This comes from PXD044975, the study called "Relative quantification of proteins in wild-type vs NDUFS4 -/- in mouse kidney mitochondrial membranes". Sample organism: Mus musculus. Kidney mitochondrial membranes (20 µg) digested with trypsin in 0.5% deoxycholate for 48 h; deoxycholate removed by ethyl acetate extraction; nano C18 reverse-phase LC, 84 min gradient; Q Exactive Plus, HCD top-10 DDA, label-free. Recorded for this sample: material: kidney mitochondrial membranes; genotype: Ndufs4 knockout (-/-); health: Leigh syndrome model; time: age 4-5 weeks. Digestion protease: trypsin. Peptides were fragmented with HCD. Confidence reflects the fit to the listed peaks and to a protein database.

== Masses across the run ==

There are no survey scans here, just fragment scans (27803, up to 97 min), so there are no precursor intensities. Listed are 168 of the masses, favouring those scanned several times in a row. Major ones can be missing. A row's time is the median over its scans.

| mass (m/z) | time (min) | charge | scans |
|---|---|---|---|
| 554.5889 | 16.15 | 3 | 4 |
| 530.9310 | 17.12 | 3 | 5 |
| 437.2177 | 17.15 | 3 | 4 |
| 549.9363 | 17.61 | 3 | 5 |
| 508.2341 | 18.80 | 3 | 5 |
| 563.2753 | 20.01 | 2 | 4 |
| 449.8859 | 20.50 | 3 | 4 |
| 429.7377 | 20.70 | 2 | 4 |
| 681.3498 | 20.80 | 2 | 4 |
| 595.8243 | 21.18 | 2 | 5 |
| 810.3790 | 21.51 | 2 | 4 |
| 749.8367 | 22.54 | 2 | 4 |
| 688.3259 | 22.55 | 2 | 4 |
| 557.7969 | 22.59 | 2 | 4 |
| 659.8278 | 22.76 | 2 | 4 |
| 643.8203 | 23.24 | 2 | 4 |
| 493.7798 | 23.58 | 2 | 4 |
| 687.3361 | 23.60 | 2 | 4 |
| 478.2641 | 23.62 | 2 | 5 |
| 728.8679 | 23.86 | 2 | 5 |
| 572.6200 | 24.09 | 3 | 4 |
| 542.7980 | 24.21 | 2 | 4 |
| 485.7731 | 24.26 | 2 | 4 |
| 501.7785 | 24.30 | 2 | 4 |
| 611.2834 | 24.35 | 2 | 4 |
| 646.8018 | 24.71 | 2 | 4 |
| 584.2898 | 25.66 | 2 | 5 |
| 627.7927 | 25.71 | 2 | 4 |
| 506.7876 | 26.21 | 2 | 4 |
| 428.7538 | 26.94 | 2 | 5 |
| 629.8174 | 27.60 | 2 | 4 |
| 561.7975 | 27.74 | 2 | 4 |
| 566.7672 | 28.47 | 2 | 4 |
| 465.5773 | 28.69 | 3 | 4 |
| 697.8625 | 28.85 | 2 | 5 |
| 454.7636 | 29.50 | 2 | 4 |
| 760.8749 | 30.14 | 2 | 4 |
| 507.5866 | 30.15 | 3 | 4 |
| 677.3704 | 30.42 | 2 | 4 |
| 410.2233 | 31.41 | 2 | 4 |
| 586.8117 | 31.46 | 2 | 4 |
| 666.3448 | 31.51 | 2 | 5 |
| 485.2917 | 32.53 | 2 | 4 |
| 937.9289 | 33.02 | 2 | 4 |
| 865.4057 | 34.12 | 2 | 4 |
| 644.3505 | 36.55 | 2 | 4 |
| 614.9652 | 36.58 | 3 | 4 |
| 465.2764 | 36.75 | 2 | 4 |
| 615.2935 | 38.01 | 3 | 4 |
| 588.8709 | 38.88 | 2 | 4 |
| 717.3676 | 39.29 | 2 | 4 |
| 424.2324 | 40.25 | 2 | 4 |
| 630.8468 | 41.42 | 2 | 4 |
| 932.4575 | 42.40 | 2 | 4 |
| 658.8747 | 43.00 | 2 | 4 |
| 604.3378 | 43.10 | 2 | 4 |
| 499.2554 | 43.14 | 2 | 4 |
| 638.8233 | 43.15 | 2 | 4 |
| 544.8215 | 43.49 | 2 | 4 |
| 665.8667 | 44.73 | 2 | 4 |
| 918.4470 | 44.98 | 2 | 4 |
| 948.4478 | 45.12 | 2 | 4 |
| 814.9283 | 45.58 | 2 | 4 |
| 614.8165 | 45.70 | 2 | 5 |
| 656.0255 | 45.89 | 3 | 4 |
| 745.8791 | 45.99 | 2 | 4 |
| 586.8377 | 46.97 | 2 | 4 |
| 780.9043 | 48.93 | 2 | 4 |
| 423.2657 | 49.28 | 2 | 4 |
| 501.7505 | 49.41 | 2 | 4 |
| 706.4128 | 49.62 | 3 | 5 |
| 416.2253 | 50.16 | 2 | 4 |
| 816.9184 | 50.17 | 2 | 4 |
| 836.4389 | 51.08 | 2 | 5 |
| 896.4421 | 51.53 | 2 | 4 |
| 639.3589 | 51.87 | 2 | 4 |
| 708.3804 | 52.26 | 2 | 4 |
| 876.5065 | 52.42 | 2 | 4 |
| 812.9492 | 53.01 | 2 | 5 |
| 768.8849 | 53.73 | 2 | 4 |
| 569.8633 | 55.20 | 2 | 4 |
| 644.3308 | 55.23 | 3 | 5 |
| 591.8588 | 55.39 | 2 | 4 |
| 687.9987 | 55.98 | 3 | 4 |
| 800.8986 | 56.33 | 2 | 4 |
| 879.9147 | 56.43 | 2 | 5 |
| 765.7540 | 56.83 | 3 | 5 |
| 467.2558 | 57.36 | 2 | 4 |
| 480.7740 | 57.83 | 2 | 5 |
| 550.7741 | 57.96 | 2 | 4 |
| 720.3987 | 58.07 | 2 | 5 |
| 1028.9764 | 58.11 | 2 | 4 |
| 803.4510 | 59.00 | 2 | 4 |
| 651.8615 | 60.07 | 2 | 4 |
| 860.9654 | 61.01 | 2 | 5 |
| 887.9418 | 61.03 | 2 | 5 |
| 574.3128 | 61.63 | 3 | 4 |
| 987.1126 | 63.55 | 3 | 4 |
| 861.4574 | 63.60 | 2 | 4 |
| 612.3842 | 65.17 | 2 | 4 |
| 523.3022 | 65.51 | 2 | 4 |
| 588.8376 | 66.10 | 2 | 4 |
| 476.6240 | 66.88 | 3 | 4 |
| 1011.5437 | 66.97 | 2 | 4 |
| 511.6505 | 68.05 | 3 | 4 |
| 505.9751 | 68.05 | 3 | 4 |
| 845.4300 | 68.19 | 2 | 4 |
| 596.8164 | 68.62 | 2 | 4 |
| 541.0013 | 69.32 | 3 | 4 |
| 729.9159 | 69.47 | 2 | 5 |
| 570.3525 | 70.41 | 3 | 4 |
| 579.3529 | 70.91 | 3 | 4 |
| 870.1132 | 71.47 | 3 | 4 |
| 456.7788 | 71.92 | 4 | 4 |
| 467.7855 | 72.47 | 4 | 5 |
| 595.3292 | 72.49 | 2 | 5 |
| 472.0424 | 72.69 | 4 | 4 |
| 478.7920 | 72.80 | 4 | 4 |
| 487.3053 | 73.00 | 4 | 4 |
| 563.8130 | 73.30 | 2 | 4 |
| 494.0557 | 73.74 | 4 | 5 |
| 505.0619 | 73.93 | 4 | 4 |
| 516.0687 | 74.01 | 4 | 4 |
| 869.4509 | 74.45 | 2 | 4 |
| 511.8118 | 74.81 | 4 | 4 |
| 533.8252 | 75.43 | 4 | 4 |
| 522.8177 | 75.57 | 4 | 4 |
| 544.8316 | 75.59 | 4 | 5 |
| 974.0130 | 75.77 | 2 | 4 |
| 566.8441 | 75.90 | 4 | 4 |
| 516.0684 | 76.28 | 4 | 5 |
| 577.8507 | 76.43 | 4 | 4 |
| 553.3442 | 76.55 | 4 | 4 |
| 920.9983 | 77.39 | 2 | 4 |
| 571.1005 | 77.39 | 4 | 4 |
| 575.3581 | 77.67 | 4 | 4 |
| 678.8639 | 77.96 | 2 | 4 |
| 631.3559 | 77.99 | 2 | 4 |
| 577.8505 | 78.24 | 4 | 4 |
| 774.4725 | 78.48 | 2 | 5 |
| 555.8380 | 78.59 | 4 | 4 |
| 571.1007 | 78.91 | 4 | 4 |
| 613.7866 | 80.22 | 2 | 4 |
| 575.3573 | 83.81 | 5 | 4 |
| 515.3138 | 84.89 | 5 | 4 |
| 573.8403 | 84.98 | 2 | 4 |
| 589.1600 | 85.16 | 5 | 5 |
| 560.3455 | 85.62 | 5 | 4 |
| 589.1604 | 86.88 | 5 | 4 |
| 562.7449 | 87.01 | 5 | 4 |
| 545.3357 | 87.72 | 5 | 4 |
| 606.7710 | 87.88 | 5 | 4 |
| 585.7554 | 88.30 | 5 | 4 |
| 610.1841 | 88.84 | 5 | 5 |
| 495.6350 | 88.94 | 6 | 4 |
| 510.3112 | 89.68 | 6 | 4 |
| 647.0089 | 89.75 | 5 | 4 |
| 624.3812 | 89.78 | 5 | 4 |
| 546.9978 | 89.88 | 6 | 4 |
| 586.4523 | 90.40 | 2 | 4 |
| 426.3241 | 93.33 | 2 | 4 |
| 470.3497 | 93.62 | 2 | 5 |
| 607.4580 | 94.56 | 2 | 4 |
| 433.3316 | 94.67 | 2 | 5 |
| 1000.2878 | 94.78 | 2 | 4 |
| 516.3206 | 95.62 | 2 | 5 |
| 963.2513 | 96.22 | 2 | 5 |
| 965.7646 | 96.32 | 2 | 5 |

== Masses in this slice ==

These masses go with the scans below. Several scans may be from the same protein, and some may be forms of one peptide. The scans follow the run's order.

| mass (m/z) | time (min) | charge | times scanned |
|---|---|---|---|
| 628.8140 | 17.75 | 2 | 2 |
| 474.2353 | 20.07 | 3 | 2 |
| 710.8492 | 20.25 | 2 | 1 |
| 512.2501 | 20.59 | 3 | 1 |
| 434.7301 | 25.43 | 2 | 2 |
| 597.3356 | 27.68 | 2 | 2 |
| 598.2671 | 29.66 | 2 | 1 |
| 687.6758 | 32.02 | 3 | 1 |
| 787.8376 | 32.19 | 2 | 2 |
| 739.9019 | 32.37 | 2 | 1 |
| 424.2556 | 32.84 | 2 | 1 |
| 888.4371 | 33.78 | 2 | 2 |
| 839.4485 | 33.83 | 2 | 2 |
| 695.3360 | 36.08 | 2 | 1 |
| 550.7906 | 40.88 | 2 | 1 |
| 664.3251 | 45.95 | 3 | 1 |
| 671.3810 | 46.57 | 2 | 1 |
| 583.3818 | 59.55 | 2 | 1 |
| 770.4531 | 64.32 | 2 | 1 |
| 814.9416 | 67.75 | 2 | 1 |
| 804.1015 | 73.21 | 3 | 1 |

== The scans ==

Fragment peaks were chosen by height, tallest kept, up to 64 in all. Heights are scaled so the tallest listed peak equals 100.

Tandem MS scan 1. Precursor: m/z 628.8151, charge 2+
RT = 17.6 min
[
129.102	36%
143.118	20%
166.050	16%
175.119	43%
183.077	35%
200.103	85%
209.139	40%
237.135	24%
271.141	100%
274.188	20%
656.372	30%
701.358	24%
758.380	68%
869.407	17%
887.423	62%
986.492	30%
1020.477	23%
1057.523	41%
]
Leading candidate: AQAVEGPSENVR
Probability: 0.99
Alternatives: none close
Protein: Cytochrome b-c1 complex subunit 1, mitochondrial (Uqcrc1, Q9CZ13)
Fragment matches: y1 at 175.119, y2 at 274.188, y6 at 701.358, y7 at 758.380, y8 at 887.423, y9 at 986.492, y10 at 1057.523, b2 at 200.103, b3 at 271.141, b9 at 869.407, b2-NH3 at 183.077

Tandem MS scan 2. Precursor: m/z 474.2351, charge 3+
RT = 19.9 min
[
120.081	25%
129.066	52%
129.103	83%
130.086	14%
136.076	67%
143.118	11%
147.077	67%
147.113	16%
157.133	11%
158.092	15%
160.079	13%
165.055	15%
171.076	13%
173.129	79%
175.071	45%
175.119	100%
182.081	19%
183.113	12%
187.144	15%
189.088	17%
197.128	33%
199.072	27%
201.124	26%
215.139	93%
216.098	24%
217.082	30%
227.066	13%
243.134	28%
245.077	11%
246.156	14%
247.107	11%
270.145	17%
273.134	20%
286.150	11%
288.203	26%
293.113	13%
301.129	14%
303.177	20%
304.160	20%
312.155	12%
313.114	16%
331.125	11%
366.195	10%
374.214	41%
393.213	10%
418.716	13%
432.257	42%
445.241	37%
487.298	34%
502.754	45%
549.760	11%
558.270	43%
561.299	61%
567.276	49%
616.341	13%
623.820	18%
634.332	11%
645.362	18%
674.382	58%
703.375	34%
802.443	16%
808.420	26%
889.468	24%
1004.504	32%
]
Leading candidate: SSLEDSQIEKER
Probability: 0.99
Alternatives: none close
Protein: Cytochrome b-c1 complex subunit 1, mitochondrial (Uqcrc1, Q9CZ13)
Fragment matches: y1 at 175.119, y2 at 304.160, y3 at 432.257, y4 at 561.299, y5 at 674.382, y6 at 802.443, y7 at 889.468, y7++ at 445.241, y8 at 1004.504, y8++ at 502.754, y9++ at 567.276, y10++ at 623.820, b2 at 175.071, y1-NH3 at 158.092, y2-H2O at 286.150, y6-NH3++ at 393.213, y9-H2O++ at 558.270, b3-H2O at 270.145, a2 at 147.077, internal DSQ-H2O at 313.114, internal DSQ at 331.125

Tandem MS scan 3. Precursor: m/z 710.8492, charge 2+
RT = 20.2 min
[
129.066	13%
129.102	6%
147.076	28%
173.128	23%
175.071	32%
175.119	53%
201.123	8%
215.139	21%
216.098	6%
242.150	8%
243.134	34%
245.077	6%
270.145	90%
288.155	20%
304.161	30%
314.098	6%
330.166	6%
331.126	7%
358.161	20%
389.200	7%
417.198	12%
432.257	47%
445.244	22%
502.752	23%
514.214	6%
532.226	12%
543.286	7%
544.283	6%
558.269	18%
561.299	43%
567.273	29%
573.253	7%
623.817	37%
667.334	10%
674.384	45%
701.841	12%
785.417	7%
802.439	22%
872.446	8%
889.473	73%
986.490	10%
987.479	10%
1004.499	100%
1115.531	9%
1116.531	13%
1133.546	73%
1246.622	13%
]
Same neutral mass as scan 2, at another charge and at about the same time. Shared peaks include scan 2's y5, y6, y7, y7++, y8, y8++, y9++ and y10++.
Leading candidate: SSLEDSQIEKER
Probability: 0.99
Alternatives: none close
Protein: Cytochrome b-c1 complex subunit 1, mitochondrial (Uqcrc1, Q9CZ13)
Fragment matches: y1 at 175.119, y2 at 304.161, y3 at 432.257, y4 at 561.299, y5 at 674.384, y6 at 802.439, y7 at 889.473, y7++ at 445.244, y8 at 1004.499, y8++ at 502.752, y9 at 1133.546, y9++ at 567.273, y10 at 1246.622, y10++ at 623.817, y11++ at 667.334, b2 at 175.071, b3 at 288.155, b4 at 417.198, b5 at 532.226, y4-H2O at 543.286, y6-NH3 at 785.417, y7-NH3 at 872.446, y8-H2O at 986.490, y8-NH3 at 987.479, y9-H2O at 1115.531, y9-H2O++ at 558.269, b3-H2O at 270.145, b5-H2O at 514.214, a2 at 147.076, a4 at 389.200, precursor-H2O++ at 701.841, internal SL-CO at 173.128, internal SL at 201.123, internal LE-CO at 215.139, internal SQ at 216.098, internal QI at 242.150, internal LE at 243.134, internal ED at 245.077, internal SLE at 330.166, internal DSQ at 331.126, internal LED at 358.161, y9-H2O isotope at 1116.531

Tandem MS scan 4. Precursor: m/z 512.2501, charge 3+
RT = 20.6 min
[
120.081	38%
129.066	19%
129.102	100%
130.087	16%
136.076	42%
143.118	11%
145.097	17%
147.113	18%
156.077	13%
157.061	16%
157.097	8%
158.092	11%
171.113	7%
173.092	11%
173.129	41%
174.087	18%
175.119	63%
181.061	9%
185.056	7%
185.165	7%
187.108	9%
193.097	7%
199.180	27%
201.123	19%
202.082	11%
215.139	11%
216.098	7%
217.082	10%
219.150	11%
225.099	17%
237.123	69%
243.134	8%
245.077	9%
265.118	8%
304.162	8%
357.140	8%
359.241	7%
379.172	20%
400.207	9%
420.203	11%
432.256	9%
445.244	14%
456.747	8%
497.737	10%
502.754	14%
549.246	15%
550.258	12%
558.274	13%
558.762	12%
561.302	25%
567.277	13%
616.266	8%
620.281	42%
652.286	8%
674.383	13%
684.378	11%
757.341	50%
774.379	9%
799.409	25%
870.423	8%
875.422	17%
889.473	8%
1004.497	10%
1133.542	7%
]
Relative to scan 3, the neutral mass is about 114.04 Da heavier. Shared peaks include scan 3's y4, y5, y7, y7++, y8, y8++, y9 and y9++.
Leading candidate: NSSLEDSQIEKER
Probability: 0.99
Alternatives: none close
Protein: Cytochrome b-c1 complex subunit 1, mitochondrial (Uqcrc1, Q9CZ13)
Fragment matches: y1 at 175.119, y2 at 304.162, y3 at 432.256, y4 at 561.302, y5 at 674.383, y7 at 889.473, y7++ at 445.244, y8 at 1004.497, y8++ at 502.754, y9 at 1133.542, y9++ at 567.277, b2 at 202.082, y1-NH3 at 158.092, y9-H2O++ at 558.274, y9-NH3++ at 558.762, b2-NH3 at 185.056, a2 at 174.087

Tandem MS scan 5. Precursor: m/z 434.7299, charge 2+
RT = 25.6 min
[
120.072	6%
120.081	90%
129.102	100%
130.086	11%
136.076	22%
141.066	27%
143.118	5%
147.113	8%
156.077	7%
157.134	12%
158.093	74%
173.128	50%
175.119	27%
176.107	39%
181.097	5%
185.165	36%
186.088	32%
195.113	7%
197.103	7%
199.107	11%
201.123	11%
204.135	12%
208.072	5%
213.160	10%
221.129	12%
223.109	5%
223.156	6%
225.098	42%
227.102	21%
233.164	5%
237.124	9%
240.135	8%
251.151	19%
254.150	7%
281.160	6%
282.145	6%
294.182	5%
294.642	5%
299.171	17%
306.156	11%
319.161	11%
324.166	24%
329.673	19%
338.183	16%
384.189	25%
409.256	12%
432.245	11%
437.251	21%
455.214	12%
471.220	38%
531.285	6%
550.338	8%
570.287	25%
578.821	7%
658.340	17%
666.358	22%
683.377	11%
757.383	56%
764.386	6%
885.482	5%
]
Leading candidate: NALVSHLD
Probability: 0.95
Alternatives: none close
Protein: Cytochrome b-c1 complex subunit 1, mitochondrial (Uqcrc1, Q9CZ13)
Fragment matches: y3 at 384.189, y4 at 471.220, y5 at 570.287, y6 at 683.377, b2 at 186.088, b3 at 299.171, b3-H2O at 281.160, b3-NH3 at 282.145, a2 at 158.093, internal VSH-H2O at 306.156, internal VSH at 324.166, internal SHL at 338.183, internal LVSH at 437.251

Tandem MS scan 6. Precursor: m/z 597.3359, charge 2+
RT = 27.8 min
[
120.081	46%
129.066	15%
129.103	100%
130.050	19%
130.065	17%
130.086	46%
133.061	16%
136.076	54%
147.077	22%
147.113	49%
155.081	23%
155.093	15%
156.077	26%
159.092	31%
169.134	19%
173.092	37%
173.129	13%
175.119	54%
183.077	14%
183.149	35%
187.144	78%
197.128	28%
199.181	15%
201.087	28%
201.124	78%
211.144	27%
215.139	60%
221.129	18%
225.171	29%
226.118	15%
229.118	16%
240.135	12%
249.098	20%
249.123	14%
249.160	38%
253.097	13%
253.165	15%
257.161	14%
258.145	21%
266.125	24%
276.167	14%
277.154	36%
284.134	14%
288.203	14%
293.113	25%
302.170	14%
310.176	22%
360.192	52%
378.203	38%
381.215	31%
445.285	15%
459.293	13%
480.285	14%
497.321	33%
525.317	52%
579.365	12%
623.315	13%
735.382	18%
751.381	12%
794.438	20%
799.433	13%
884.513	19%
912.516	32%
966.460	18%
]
Leading candidate: HQQLLDLAQK
Probability: 0.55
Alternatives: none close
Protein: Cytochrome b-c1 complex subunit 1, mitochondrial (Uqcrc1, Q9CZ13), if the peptide is right
Fragment matches: y1 at 147.113, y4 at 459.293, b2 at 266.125, b6 at 735.382, y1-H2O at 129.103, y1-NH3 at 130.086, y2-H2O at 257.161, y2-NH3 at 258.145, b2-NH3 at 249.098, b5-NH3++ at 302.170

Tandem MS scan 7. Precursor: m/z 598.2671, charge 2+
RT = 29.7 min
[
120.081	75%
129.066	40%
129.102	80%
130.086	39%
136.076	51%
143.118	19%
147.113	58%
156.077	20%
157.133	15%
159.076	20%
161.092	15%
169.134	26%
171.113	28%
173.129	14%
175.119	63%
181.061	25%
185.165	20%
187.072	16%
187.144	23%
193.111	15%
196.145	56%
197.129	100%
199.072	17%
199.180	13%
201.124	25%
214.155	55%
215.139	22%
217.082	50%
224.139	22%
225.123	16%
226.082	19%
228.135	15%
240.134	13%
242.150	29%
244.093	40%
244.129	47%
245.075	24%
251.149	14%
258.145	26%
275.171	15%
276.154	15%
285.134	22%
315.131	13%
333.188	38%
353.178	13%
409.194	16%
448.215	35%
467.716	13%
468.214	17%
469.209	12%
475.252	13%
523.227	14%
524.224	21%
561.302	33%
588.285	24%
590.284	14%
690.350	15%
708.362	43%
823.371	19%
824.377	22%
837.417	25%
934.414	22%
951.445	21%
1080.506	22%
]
Leading candidate: DENEFIDASR
Probability: 0.99
Alternatives: none close
Protein: Catenin alpha-1 (Ctnna1, P26231)
Fragment matches: y1 at 175.119, y3 at 333.188, y4 at 448.215, y5 at 561.302, y6 at 708.362, y7 at 837.417, y8 at 951.445, y9 at 1080.506, b2 at 245.075, y6-H2O at 690.350, y8-NH3 at 934.414, y8-NH3++ at 467.716, a2 at 217.082, immonium F at 120.081

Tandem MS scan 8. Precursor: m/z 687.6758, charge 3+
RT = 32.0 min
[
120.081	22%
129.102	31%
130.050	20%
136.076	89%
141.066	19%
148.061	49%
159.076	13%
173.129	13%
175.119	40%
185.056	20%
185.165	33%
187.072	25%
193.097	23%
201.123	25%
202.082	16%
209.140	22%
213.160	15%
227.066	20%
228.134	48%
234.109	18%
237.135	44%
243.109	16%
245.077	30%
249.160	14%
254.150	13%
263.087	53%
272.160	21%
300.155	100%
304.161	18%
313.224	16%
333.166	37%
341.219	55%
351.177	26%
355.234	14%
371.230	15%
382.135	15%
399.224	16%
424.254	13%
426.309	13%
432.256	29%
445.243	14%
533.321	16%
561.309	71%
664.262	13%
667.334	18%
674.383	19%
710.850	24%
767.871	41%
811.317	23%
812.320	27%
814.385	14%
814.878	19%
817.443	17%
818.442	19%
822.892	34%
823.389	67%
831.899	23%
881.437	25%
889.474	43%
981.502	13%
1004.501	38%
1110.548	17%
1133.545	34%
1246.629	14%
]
Relative to scan 4, this peptide measures about 526.28 Da heavier. Recurring here: scan 4's y1, y2, y3, y5, y7, y7++, y8 and y9.
Leading candidate: ADIVQNSSLEDSQIEKER
Probability: 0.99
Alternatives: none close
Protein: Cytochrome b-c1 complex subunit 1, mitochondrial (Uqcrc1, Q9CZ13)
Fragment matches: y1 at 175.119, y2 at 304.161, y3 at 432.256, y5 at 674.383, y7 at 889.474, y7++ at 445.243, y8 at 1004.501, y9 at 1133.545, y10 at 1246.629, y11++ at 667.334, y12++ at 710.850, y13++ at 767.871, y14++ at 831.899, y15++ at 881.437, b2 at 187.072, b3 at 300.155, b4 at 399.224, y14-H2O++ at 822.892, y14-NH3++ at 823.389, a2 at 159.076, a3 at 272.160, a4 at 371.230, internal SL-CO at 173.129, internal IV-CO at 185.165, internal SL at 201.123, internal NS at 202.082, internal IV at 213.160, internal ED-H2O at 227.066, internal VQ at 228.134, internal QN at 243.109, internal ED at 245.077, internal IVQ at 341.219

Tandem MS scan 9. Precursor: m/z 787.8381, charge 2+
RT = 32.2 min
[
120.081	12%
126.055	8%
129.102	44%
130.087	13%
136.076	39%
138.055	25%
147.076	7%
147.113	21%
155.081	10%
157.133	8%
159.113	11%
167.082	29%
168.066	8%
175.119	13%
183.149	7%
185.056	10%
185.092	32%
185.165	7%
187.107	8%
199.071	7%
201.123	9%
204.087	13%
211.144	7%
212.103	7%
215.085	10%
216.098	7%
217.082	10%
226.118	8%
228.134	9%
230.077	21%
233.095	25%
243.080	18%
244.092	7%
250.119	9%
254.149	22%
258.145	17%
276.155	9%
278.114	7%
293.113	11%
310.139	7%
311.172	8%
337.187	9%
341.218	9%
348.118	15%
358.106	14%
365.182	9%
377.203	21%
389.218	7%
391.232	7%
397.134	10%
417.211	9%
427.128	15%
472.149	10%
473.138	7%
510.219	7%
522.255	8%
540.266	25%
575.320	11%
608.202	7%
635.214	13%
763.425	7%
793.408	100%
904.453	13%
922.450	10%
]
Leading candidate: EMDNYEPGVYTEK
Probability: 0.99
Alternatives: none close
Protein: Catenin alpha-1 (Ctnna1, P26231)
Fragment matches: y1 at 147.113, y2 at 276.155, y3 at 377.203, y4 at 540.266, y7 at 793.408, y8 at 922.450, y1-H2O at 129.102, y1-NH3 at 130.087, y2-H2O at 258.145, y4-H2O at 522.255, b2-H2O at 243.080, b3-H2O at 358.106, b4-H2O at 472.149, b4-NH3 at 473.138, b5-H2O at 635.214, a2 at 233.095, internal PG at 155.081, internal DN at 230.077, internal NY-CO at 250.119, internal PGV at 254.149, internal NY at 278.114, internal YE at 293.113, internal PGVY at 417.211, immonium Y at 136.076

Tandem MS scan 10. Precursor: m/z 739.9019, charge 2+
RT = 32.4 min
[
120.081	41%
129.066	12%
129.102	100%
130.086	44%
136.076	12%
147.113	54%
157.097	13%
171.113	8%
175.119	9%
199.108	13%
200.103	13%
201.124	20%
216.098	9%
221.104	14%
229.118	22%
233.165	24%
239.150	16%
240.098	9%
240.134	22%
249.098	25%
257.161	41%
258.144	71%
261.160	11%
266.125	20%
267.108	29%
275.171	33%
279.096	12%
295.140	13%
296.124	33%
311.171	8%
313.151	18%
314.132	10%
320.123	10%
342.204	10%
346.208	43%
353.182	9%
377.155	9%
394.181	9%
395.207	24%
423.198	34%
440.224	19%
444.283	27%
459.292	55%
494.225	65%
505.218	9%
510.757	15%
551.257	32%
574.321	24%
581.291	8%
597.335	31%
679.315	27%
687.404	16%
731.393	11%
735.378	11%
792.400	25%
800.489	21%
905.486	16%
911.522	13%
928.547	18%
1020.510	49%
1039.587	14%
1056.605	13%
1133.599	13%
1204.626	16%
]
Leading candidate: GVEHQQLLDLAQK
Probability: 0.99
Alternatives: none close
Protein: Cytochrome b-c1 complex subunit 1, mitochondrial (Uqcrc1, Q9CZ13)
Fragment matches: y1 at 147.113, y2 at 275.171, y3 at 346.208, y4 at 459.292, y5 at 574.321, y6 at 687.404, y7 at 800.489, y8 at 928.547, y9 at 1056.605, y10++ at 597.335, b2 at 157.097, b4 at 423.198, b5 at 551.257, b6 at 679.315, b7 at 792.400, b8 at 905.486, b9 at 1020.510, b9++ at 510.757, b10 at 1133.599, b11 at 1204.626, y1-NH3 at 130.086, y2-H2O at 257.161, y8-NH3 at 911.522, y9-NH3 at 1039.587, a2 at 129.102, a3 at 258.144, a4 at 395.207, precursor-NH3++ at 731.393, internal AQ at 200.103, internal VE-CO at 201.124, internal VE at 229.118, internal EH-H2O at 249.098, internal HQ at 266.125, internal EH at 267.108, internal LLD at 342.204, internal HQQ at 394.181

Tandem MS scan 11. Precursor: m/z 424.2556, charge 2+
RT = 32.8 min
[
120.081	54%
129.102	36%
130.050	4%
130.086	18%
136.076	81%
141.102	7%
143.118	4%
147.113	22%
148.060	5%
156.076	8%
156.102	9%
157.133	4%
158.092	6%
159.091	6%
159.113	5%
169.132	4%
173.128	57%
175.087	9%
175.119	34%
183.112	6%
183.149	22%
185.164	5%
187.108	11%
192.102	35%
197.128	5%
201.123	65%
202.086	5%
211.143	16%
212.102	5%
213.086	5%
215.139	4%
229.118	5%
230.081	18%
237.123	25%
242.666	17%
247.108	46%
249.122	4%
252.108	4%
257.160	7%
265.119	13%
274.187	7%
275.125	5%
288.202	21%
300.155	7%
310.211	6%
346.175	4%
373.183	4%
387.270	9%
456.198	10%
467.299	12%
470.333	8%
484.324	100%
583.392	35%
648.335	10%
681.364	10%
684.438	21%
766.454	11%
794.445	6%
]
Leading candidate: YTVPLVR
Probability: 0.99
Alternatives: none close
Protein: Protein NipSnap homolog 1 (Nipsnap1, O55125)
Fragment matches: y1 at 175.119, y2 at 274.187, y3 at 387.270, y4 at 484.324, y4++ at 242.666, y5 at 583.392, y6 at 684.438, b2 at 265.119, y1-NH3 at 158.092, y2-NH3 at 257.160, y4-NH3 at 467.299, b2-H2O at 247.108, b3-H2O at 346.175, a2 at 237.123, internal VP-CO at 169.132, internal TV-CO at 173.128, internal TV-H2O at 183.112, internal PL-CO at 183.149, internal VP at 197.128, internal TV at 201.123, internal PL at 211.143, internal VPL at 310.211, immonium Y at 136.076

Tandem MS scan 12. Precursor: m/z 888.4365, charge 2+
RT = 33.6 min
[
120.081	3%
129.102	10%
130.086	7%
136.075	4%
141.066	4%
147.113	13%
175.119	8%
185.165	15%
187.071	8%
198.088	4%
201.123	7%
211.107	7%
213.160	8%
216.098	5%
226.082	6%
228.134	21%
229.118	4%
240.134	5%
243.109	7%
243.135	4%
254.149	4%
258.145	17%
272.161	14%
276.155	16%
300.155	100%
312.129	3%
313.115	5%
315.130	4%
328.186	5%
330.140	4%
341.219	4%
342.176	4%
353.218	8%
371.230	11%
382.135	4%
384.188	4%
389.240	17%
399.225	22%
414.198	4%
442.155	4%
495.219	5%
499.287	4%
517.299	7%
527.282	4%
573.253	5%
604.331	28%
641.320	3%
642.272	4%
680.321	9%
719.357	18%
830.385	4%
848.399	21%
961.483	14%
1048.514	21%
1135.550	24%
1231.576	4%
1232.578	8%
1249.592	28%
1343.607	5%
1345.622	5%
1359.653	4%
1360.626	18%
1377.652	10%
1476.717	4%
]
Against scan 8, the neutral mass is about 285.15 Da lighter. The peaks in common include that scan's b2, b3 and b4. Moved by the same mass: scan 8's y3 to 147.113 (y1 here), y5 to 389.240 (y3 here), y7 to 604.331 (y5 here), y8 to 719.357 (y6 here), y9 to 848.399 (y7 here).
Leading candidate: ADIVQNSSLEDSQIEK
Probability: 0.99
Alternatives: none close
Protein: Cytochrome b-c1 complex subunit 1, mitochondrial (Uqcrc1, Q9CZ13)
Fragment matches: y1 at 147.113, y2 at 276.155, y3 at 389.240, y4 at 517.299, y5 at 604.331, y6 at 719.357, y7 at 848.399, y8 at 961.483, y9 at 1048.514, y10 at 1135.550, y11 at 1249.592, y12 at 1377.652, y13 at 1476.717, b2 at 187.071, b3 at 300.155, b4 at 399.225, b5 at 527.282, b6 at 641.320, y1-H2O at 129.102, y1-NH3 at 130.086, y2-H2O at 258.145, y3-H2O at 371.230, y4-H2O at 499.287, y7-H2O at 830.385, y11-H2O at 1231.576, y12-NH3 at 1360.626, y12-H2O++ at 680.321, a3 at 272.161, internal IV-CO at 185.165, internal SQ-H2O at 198.088, internal SL at 201.123, internal IV at 213.160, internal SQ at 216.098, internal VQ at 228.134, internal DI at 229.118, internal QN at 243.109, internal LE at 243.135, internal QNS-H2O at 312.129, internal DIV at 328.186, internal QNS at 330.140, internal IVQ at 341.219, internal VQN at 342.176

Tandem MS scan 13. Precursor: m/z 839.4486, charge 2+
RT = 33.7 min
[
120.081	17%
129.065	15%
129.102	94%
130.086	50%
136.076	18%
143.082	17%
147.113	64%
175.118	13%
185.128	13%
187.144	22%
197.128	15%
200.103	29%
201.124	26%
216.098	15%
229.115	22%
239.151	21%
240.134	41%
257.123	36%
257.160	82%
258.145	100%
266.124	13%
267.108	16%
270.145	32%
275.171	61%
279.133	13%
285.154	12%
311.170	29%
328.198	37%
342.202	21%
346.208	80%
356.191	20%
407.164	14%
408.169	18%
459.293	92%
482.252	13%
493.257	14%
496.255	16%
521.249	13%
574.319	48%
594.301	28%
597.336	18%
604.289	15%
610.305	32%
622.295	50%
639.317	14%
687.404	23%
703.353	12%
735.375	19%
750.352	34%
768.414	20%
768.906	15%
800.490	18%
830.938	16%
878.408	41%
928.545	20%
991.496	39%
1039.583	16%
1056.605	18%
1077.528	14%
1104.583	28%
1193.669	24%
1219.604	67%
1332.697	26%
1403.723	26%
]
Compared with scan 10, this peptide measures about 199.09 Da heavier. Recurring here: that scan's y3, y4, y5, y6, y7, y8, y9 and y10++. Shifted by that mass: scan 10's b2 to 356.191 (b5 here), b4 to 622.295 (b7 here), b5 to 750.352 (b8 here), b6 to 878.408 (b9 here), b7 to 991.496 (b10 here).
Leading candidate: AAGGVEHQQLLDLAQK
Probability: 0.99
Alternatives: none close
Protein: Cytochrome b-c1 complex subunit 1, mitochondrial (Uqcrc1, Q9CZ13)
Fragment matches: y1 at 147.113, y2 at 275.171, y3 at 346.208, y4 at 459.293, y5 at 574.319, y6 at 687.404, y7 at 800.490, y8 at 928.545, y9 at 1056.605, y10 at 1193.669, y10++ at 597.336, y14++ at 768.414, b2 at 143.082, b3 at 200.103, b4 at 257.123, b5 at 356.191, b7 at 622.295, b8 at 750.352, b9 at 878.408, b10 at 991.496, b10++ at 496.255, b11 at 1104.583, b12 at 1219.604, b12++ at 610.305, b13 at 1332.697, b14 at 1403.723, y1-H2O at 129.102, y1-NH3 at 130.086, y2-H2O at 257.160, y2-NH3 at 258.145, y3-H2O at 328.198, y9-NH3 at 1039.583, b7-H2O at 604.289, a7 at 594.301, precursor-NH3++ at 830.938, internal AG at 129.065, internal LA at 185.128, internal HQ at 266.124, internal EH at 267.108, internal AGGV at 285.154, internal LLD at 342.202

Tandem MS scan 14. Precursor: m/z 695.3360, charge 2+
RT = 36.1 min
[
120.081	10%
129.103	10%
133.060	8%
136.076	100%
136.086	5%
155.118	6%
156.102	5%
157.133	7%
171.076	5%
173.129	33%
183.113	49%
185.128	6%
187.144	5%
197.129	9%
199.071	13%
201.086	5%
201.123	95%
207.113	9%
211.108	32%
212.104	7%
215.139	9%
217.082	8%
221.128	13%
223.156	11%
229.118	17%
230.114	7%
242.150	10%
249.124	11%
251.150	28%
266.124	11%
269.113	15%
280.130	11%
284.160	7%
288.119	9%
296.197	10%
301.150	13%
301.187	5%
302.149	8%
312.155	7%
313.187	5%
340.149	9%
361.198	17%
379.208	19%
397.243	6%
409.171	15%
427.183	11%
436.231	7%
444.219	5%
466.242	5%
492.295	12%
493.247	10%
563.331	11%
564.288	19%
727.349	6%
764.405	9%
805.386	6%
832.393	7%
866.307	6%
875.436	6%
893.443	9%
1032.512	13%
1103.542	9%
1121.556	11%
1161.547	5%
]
Leading candidate: EVESIGAHLNAYS
Probability: 0.75
Alternatives: none close
Protein: Cytochrome b-c1 complex subunit 1, mitochondrial (Uqcrc1, Q9CZ13), if the peptide is right
Fragment matches: y2 at 269.113, y3 at 340.149, y8 at 832.393, y10 at 1032.512, y11 at 1161.547, b2 at 229.118, b11 at 1121.556, b2-H2O at 211.108, b4-H2O at 427.183, b8-H2O at 805.386, b11-H2O at 1103.542, a2 at 201.123, internal IGA at 242.150, internal GAH at 266.124, internal IGAH at 379.208, internal AHLN at 436.231, immonium Y at 136.076

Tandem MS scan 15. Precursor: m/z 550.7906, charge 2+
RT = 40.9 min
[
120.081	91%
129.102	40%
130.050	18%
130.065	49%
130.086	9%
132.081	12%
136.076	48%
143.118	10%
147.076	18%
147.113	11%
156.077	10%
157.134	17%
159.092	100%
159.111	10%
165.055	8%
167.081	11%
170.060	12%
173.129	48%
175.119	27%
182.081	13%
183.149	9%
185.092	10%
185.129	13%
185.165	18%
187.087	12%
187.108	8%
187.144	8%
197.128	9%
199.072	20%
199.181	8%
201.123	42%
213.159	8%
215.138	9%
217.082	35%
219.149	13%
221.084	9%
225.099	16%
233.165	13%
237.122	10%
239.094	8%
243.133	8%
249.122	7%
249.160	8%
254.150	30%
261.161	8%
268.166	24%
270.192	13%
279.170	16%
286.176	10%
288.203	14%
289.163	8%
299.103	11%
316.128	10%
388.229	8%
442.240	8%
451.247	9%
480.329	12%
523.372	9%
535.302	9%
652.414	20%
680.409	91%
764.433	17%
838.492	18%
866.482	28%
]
Leading candidate: RIPLAEWES
Probability: 0.90
Alternatives: none close
Protein: Cytochrome b-c1 complex subunit 1, mitochondrial (Uqcrc1, Q9CZ13)
Fragment matches: b2 at 270.192, b4 at 480.329, b6 at 680.409, b7 at 866.482, y2-H2O at 217.082, a6 at 652.414, a7 at 838.492, immonium W at 159.092

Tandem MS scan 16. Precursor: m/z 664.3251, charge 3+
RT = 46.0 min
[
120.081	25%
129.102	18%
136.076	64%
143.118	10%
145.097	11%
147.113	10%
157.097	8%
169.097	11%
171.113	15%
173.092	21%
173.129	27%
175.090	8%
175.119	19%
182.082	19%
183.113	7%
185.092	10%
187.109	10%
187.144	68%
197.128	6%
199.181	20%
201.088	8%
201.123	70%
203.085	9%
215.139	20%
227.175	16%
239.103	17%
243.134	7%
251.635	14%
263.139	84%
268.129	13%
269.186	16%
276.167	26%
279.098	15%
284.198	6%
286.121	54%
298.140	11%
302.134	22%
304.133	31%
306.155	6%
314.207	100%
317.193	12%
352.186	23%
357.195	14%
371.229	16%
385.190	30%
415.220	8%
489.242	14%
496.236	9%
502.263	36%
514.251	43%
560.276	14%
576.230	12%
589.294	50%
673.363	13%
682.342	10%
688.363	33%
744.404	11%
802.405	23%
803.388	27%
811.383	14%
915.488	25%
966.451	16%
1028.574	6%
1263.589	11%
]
Leading candidate: TLPSTLDPAEYDVSPETR
Probability: 0.99
Alternatives: none close
Protein: NADH dehydrogenase [ubiquinone] 1 beta subcomplex subunit 4 (Ndufb4, Q9CQC7)
Fragment matches: y1 at 175.119, y2 at 276.167, y4 at 502.263, y4++ at 251.635, y5 at 589.294, y6 at 688.363, y7 at 803.388, y8 at 966.451, y11 at 1263.589, b2 at 215.139, b2-H2O at 197.128, a2 at 187.144, a3 at 284.198, internal PAE at 298.140, internal DVS at 302.134, internal PSTLD at 514.251, internal PAEYD at 576.230, immonium Y at 136.076

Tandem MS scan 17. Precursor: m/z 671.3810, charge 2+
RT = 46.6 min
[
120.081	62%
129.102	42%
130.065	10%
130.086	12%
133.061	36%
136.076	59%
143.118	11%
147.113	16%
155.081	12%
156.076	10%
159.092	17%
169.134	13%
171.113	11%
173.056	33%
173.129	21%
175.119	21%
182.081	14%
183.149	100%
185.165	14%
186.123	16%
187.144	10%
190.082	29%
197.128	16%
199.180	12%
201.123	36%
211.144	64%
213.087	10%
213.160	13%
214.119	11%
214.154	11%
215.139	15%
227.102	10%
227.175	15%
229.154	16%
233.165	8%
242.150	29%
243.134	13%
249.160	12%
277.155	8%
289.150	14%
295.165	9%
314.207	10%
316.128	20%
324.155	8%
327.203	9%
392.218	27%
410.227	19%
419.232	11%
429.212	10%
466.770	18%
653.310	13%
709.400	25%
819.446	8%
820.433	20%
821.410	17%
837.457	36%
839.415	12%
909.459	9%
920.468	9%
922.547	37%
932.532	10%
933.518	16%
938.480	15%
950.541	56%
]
Leading candidate: QLVRPDQLPIY
Probability: 0.99
Alternatives: none close
Protein: MICOS complex subunit Mic27 (Apool, Q78IK4)
Fragment matches: y1 at 182.081, y2 at 295.165, y3 at 392.218, b2 at 242.150, b6 at 709.400, b7 at 837.457, b7++ at 419.232, b8 at 950.541, y2-H2O at 277.155, b7-H2O at 819.446, b7-NH3 at 820.433, b7-H2O++ at 410.227, b8-H2O at 932.532, b8-NH3 at 933.518, b8-H2O++ at 466.770, a2 at 214.154, a8 at 922.547, immonium Y at 136.076

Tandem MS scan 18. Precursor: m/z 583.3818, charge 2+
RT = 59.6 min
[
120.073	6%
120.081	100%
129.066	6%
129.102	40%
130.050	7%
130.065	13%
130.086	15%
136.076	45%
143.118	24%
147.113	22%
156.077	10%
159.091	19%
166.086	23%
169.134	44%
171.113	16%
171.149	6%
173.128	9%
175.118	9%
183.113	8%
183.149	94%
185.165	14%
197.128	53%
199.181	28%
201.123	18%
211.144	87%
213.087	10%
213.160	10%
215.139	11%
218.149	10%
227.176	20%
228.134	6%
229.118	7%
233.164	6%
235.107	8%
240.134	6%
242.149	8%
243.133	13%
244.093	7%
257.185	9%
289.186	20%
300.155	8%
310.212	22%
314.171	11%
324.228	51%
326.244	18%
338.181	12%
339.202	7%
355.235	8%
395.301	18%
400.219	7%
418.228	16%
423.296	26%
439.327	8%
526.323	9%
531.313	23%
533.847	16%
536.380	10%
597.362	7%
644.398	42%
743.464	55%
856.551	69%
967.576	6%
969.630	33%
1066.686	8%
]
Leading candidate: VPLLVLIEAAK
Probability: 0.99
Alternatives: none close
Protein: Catenin alpha-1 (Ctnna1, P26231) (or a close relative)
Fragment matches: y1 at 147.113, y2 at 218.149, y3 at 289.186, y4 at 418.228, y5 at 531.313, y6 at 644.398, y7 at 743.464, y8 at 856.551, y9 at 969.630, y10 at 1066.686, y10++ at 533.847, b2 at 197.128, b3 at 310.212, b4 at 423.296, y1-H2O at 129.102, y1-NH3 at 130.086, y2-NH3 at 201.123, y4-H2O at 400.219, a2 at 169.134, a4 at 395.301, internal IEA at 314.171, internal PLL at 324.228, internal LLV at 326.244, internal LLVL at 439.327, internal PLLVL at 536.380

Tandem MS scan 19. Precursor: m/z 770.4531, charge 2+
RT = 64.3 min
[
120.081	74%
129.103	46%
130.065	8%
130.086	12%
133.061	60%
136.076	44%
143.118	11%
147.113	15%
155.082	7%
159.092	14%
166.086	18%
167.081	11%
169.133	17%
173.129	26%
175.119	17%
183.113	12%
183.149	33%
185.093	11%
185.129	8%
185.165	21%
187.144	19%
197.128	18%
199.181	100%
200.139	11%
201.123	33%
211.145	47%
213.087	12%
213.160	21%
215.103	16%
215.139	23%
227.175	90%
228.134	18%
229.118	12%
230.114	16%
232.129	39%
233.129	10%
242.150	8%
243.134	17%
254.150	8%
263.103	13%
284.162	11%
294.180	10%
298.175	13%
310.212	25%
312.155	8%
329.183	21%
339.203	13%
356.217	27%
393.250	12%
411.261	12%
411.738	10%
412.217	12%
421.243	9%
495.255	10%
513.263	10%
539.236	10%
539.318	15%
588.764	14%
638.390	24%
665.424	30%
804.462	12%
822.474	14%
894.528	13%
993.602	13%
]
Leading candidate: LLEPLVTQVTTLVN
Probability: 0.99
Alternatives: none close
Protein: Catenin alpha-1 (Ctnna1, P26231) (or a close relative)
Fragment matches: y1 at 133.061, y2 at 232.129, b2 at 227.175, b3 at 356.217, b6 at 665.424, b8 at 894.528, b9 at 993.602, y2-NH3 at 215.103, a2 at 199.181, internal PLV at 310.212, internal VTQ at 329.183, internal PLVT at 411.261, internal PLVTQ at 539.318, internal PLVTQV at 638.390

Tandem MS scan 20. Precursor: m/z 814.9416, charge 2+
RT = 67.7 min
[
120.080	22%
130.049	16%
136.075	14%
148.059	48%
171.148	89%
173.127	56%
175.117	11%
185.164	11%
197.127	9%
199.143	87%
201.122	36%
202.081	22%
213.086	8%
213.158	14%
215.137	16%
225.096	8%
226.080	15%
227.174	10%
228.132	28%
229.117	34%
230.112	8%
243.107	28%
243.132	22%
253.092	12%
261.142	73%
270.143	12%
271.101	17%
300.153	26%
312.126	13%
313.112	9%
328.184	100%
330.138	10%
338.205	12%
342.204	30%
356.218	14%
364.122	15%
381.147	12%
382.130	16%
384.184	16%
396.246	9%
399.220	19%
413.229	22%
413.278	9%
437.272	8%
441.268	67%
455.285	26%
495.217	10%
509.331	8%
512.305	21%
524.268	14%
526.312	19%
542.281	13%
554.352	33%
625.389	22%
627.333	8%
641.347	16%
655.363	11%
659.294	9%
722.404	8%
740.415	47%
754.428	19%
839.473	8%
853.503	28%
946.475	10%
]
Leading candidate: VVELLADIVQNSSLE
Probability: 0.99
Alternatives: none close
Protein: Cytochrome b-c1 complex subunit 1, mitochondrial (Uqcrc1, Q9CZ13)
Fragment matches: y1 at 148.059, y2 at 261.142, b2 at 199.143, b3 at 328.184, b4 at 441.268, b5 at 554.352, b6 at 625.389, b7 at 740.415, b8 at 853.503, y1-H2O at 130.049, y2-H2O at 243.132, y6-H2O at 659.294, b7-H2O at 722.404, a2 at 171.148, internal SL-CO at 173.127, internal IV-CO at 185.164, internal SL at 201.122, internal NS at 202.081, internal IV at 213.158, internal LL at 227.174, internal VQ at 228.132, internal VE at 229.117, internal QN at 243.107, internal LAD at 300.153, internal QNS-H2O at 312.126, internal QNS at 330.138, internal ELL-H2O at 338.205, internal ELL at 356.218, internal ADIV at 399.220, internal VELL at 455.285

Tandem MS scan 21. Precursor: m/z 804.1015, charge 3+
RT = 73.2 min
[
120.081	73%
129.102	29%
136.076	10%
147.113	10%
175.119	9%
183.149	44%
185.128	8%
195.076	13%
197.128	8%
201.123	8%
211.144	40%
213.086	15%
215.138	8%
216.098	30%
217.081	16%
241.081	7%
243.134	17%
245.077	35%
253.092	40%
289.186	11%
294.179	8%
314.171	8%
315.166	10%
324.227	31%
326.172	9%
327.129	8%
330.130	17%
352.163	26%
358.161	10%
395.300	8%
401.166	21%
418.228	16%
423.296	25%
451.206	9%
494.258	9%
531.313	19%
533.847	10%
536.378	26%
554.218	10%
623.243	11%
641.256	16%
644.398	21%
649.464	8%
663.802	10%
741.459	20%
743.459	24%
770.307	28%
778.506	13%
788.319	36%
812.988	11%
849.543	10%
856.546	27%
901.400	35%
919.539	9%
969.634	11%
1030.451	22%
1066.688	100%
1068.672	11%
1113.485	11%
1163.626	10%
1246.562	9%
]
Compared with scan 18, this peptide measures about 1244.53 Da heavier. The peaks in common include that scan's y4, y5, y6, y7, y8, y9, y10 and y10++.
Leading candidate: DHVSDSFLETNVPLLVLIEAAK
Probability: 0.99
Alternatives: none close
Protein: Catenin alpha-1 (Ctnna1, P26231)
Fragment matches: y1 at 147.113, y3 at 289.186, y4 at 418.228, y5 at 531.313, y6 at 644.398, y7 at 743.459, y8 at 856.546, y9 at 969.634, y10 at 1066.688, y10++ at 533.847, b2 at 253.092, b3 at 352.163, b5 at 554.218, b6 at 641.256, b7 at 788.319, b8 at 901.400, b8++ at 451.206, b9 at 1030.451, y1-H2O at 129.102, y2-NH3 at 201.123, b6-H2O at 623.243, b7-H2O at 770.307, b10-H2O at 1113.485, b12-H2O++ at 663.802, internal PL-CO at 183.149, internal VP at 197.128, internal PL at 211.144, internal LE-CO at 215.138, internal TN at 216.098, internal LE at 243.134, internal IEA at 314.171, internal TNV at 315.166, internal PLL at 324.227, internal VPLL at 423.296, internal PLLVL at 536.378, internal PLLVLI at 649.464, immonium F at 120.081

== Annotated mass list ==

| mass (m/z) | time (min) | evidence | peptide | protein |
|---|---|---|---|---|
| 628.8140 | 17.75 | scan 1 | AQAVEGPSENVR | Uqcrc1 |
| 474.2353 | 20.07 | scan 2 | SSLEDSQIEKER | Uqcrc1 |
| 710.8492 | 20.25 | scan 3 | SSLEDSQIEKER | Uqcrc1 |
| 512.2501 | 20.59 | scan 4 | NSSLEDSQIEKER | Uqcrc1 |
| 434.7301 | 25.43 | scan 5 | NALVSHLD | Uqcrc1 |
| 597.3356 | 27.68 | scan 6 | HQQLLDLAQK (uncertain) | Uqcrc1, if the peptide is right |
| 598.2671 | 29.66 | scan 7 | DENEFIDASR | Ctnna1 |
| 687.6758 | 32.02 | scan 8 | ADIVQNSSLEDSQIEKER | Uqcrc1 |
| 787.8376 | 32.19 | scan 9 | EMDNYEPGVYTEK | Ctnna1 |
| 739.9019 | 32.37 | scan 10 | GVEHQQLLDLAQK | Uqcrc1 |
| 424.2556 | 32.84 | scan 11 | YTVPLVR | Nipsnap1 |
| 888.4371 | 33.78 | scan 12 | ADIVQNSSLEDSQIEK | Uqcrc1 |
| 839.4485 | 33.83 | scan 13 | AAGGVEHQQLLDLAQK | Uqcrc1 |
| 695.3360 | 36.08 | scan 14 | EVESIGAHLNAYS (uncertain) | Uqcrc1, if the peptide is right |
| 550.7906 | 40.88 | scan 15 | RIPLAEWES | Uqcrc1 |
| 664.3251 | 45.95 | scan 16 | TLPSTLDPAEYDVSPETR | Ndufb4 |
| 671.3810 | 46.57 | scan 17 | QLVRPDQLPIY | Apool |
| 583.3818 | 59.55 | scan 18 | VPLLVLIEAAK | Ctnna1 (or a close relative) |
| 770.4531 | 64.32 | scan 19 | LLEPLVTQVTTLVN | Ctnna1 (or a close relative) |
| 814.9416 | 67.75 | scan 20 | VVELLADIVQNSSLE | Uqcrc1 |
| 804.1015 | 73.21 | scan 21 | DHVSDSFLETNVPLLVLIEAAK | Ctnna1 |

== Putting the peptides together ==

- Scans 1, 2, 3, 4, 5, 8, 10, 12, 13, 15 and 20: 10 peptides of Cytochrome b-c1 complex subunit 1, mitochondrial (Uqcrc1, Q9CZ13). These scans cover residues 143-165, 198-209, 233-248, 397-404 and 423-431 of its 480 residues. Scans 6 and 14 may belong here too.
- Scans 7, 9, 18, 19 and 21: 5 peptides of Catenin alpha-1 (Ctnna1, P26231). These scans cover residues 28-41, 388-409, 559-571 and 607-616 of its 906 residues. 2 of the peptides could also come from a close relative.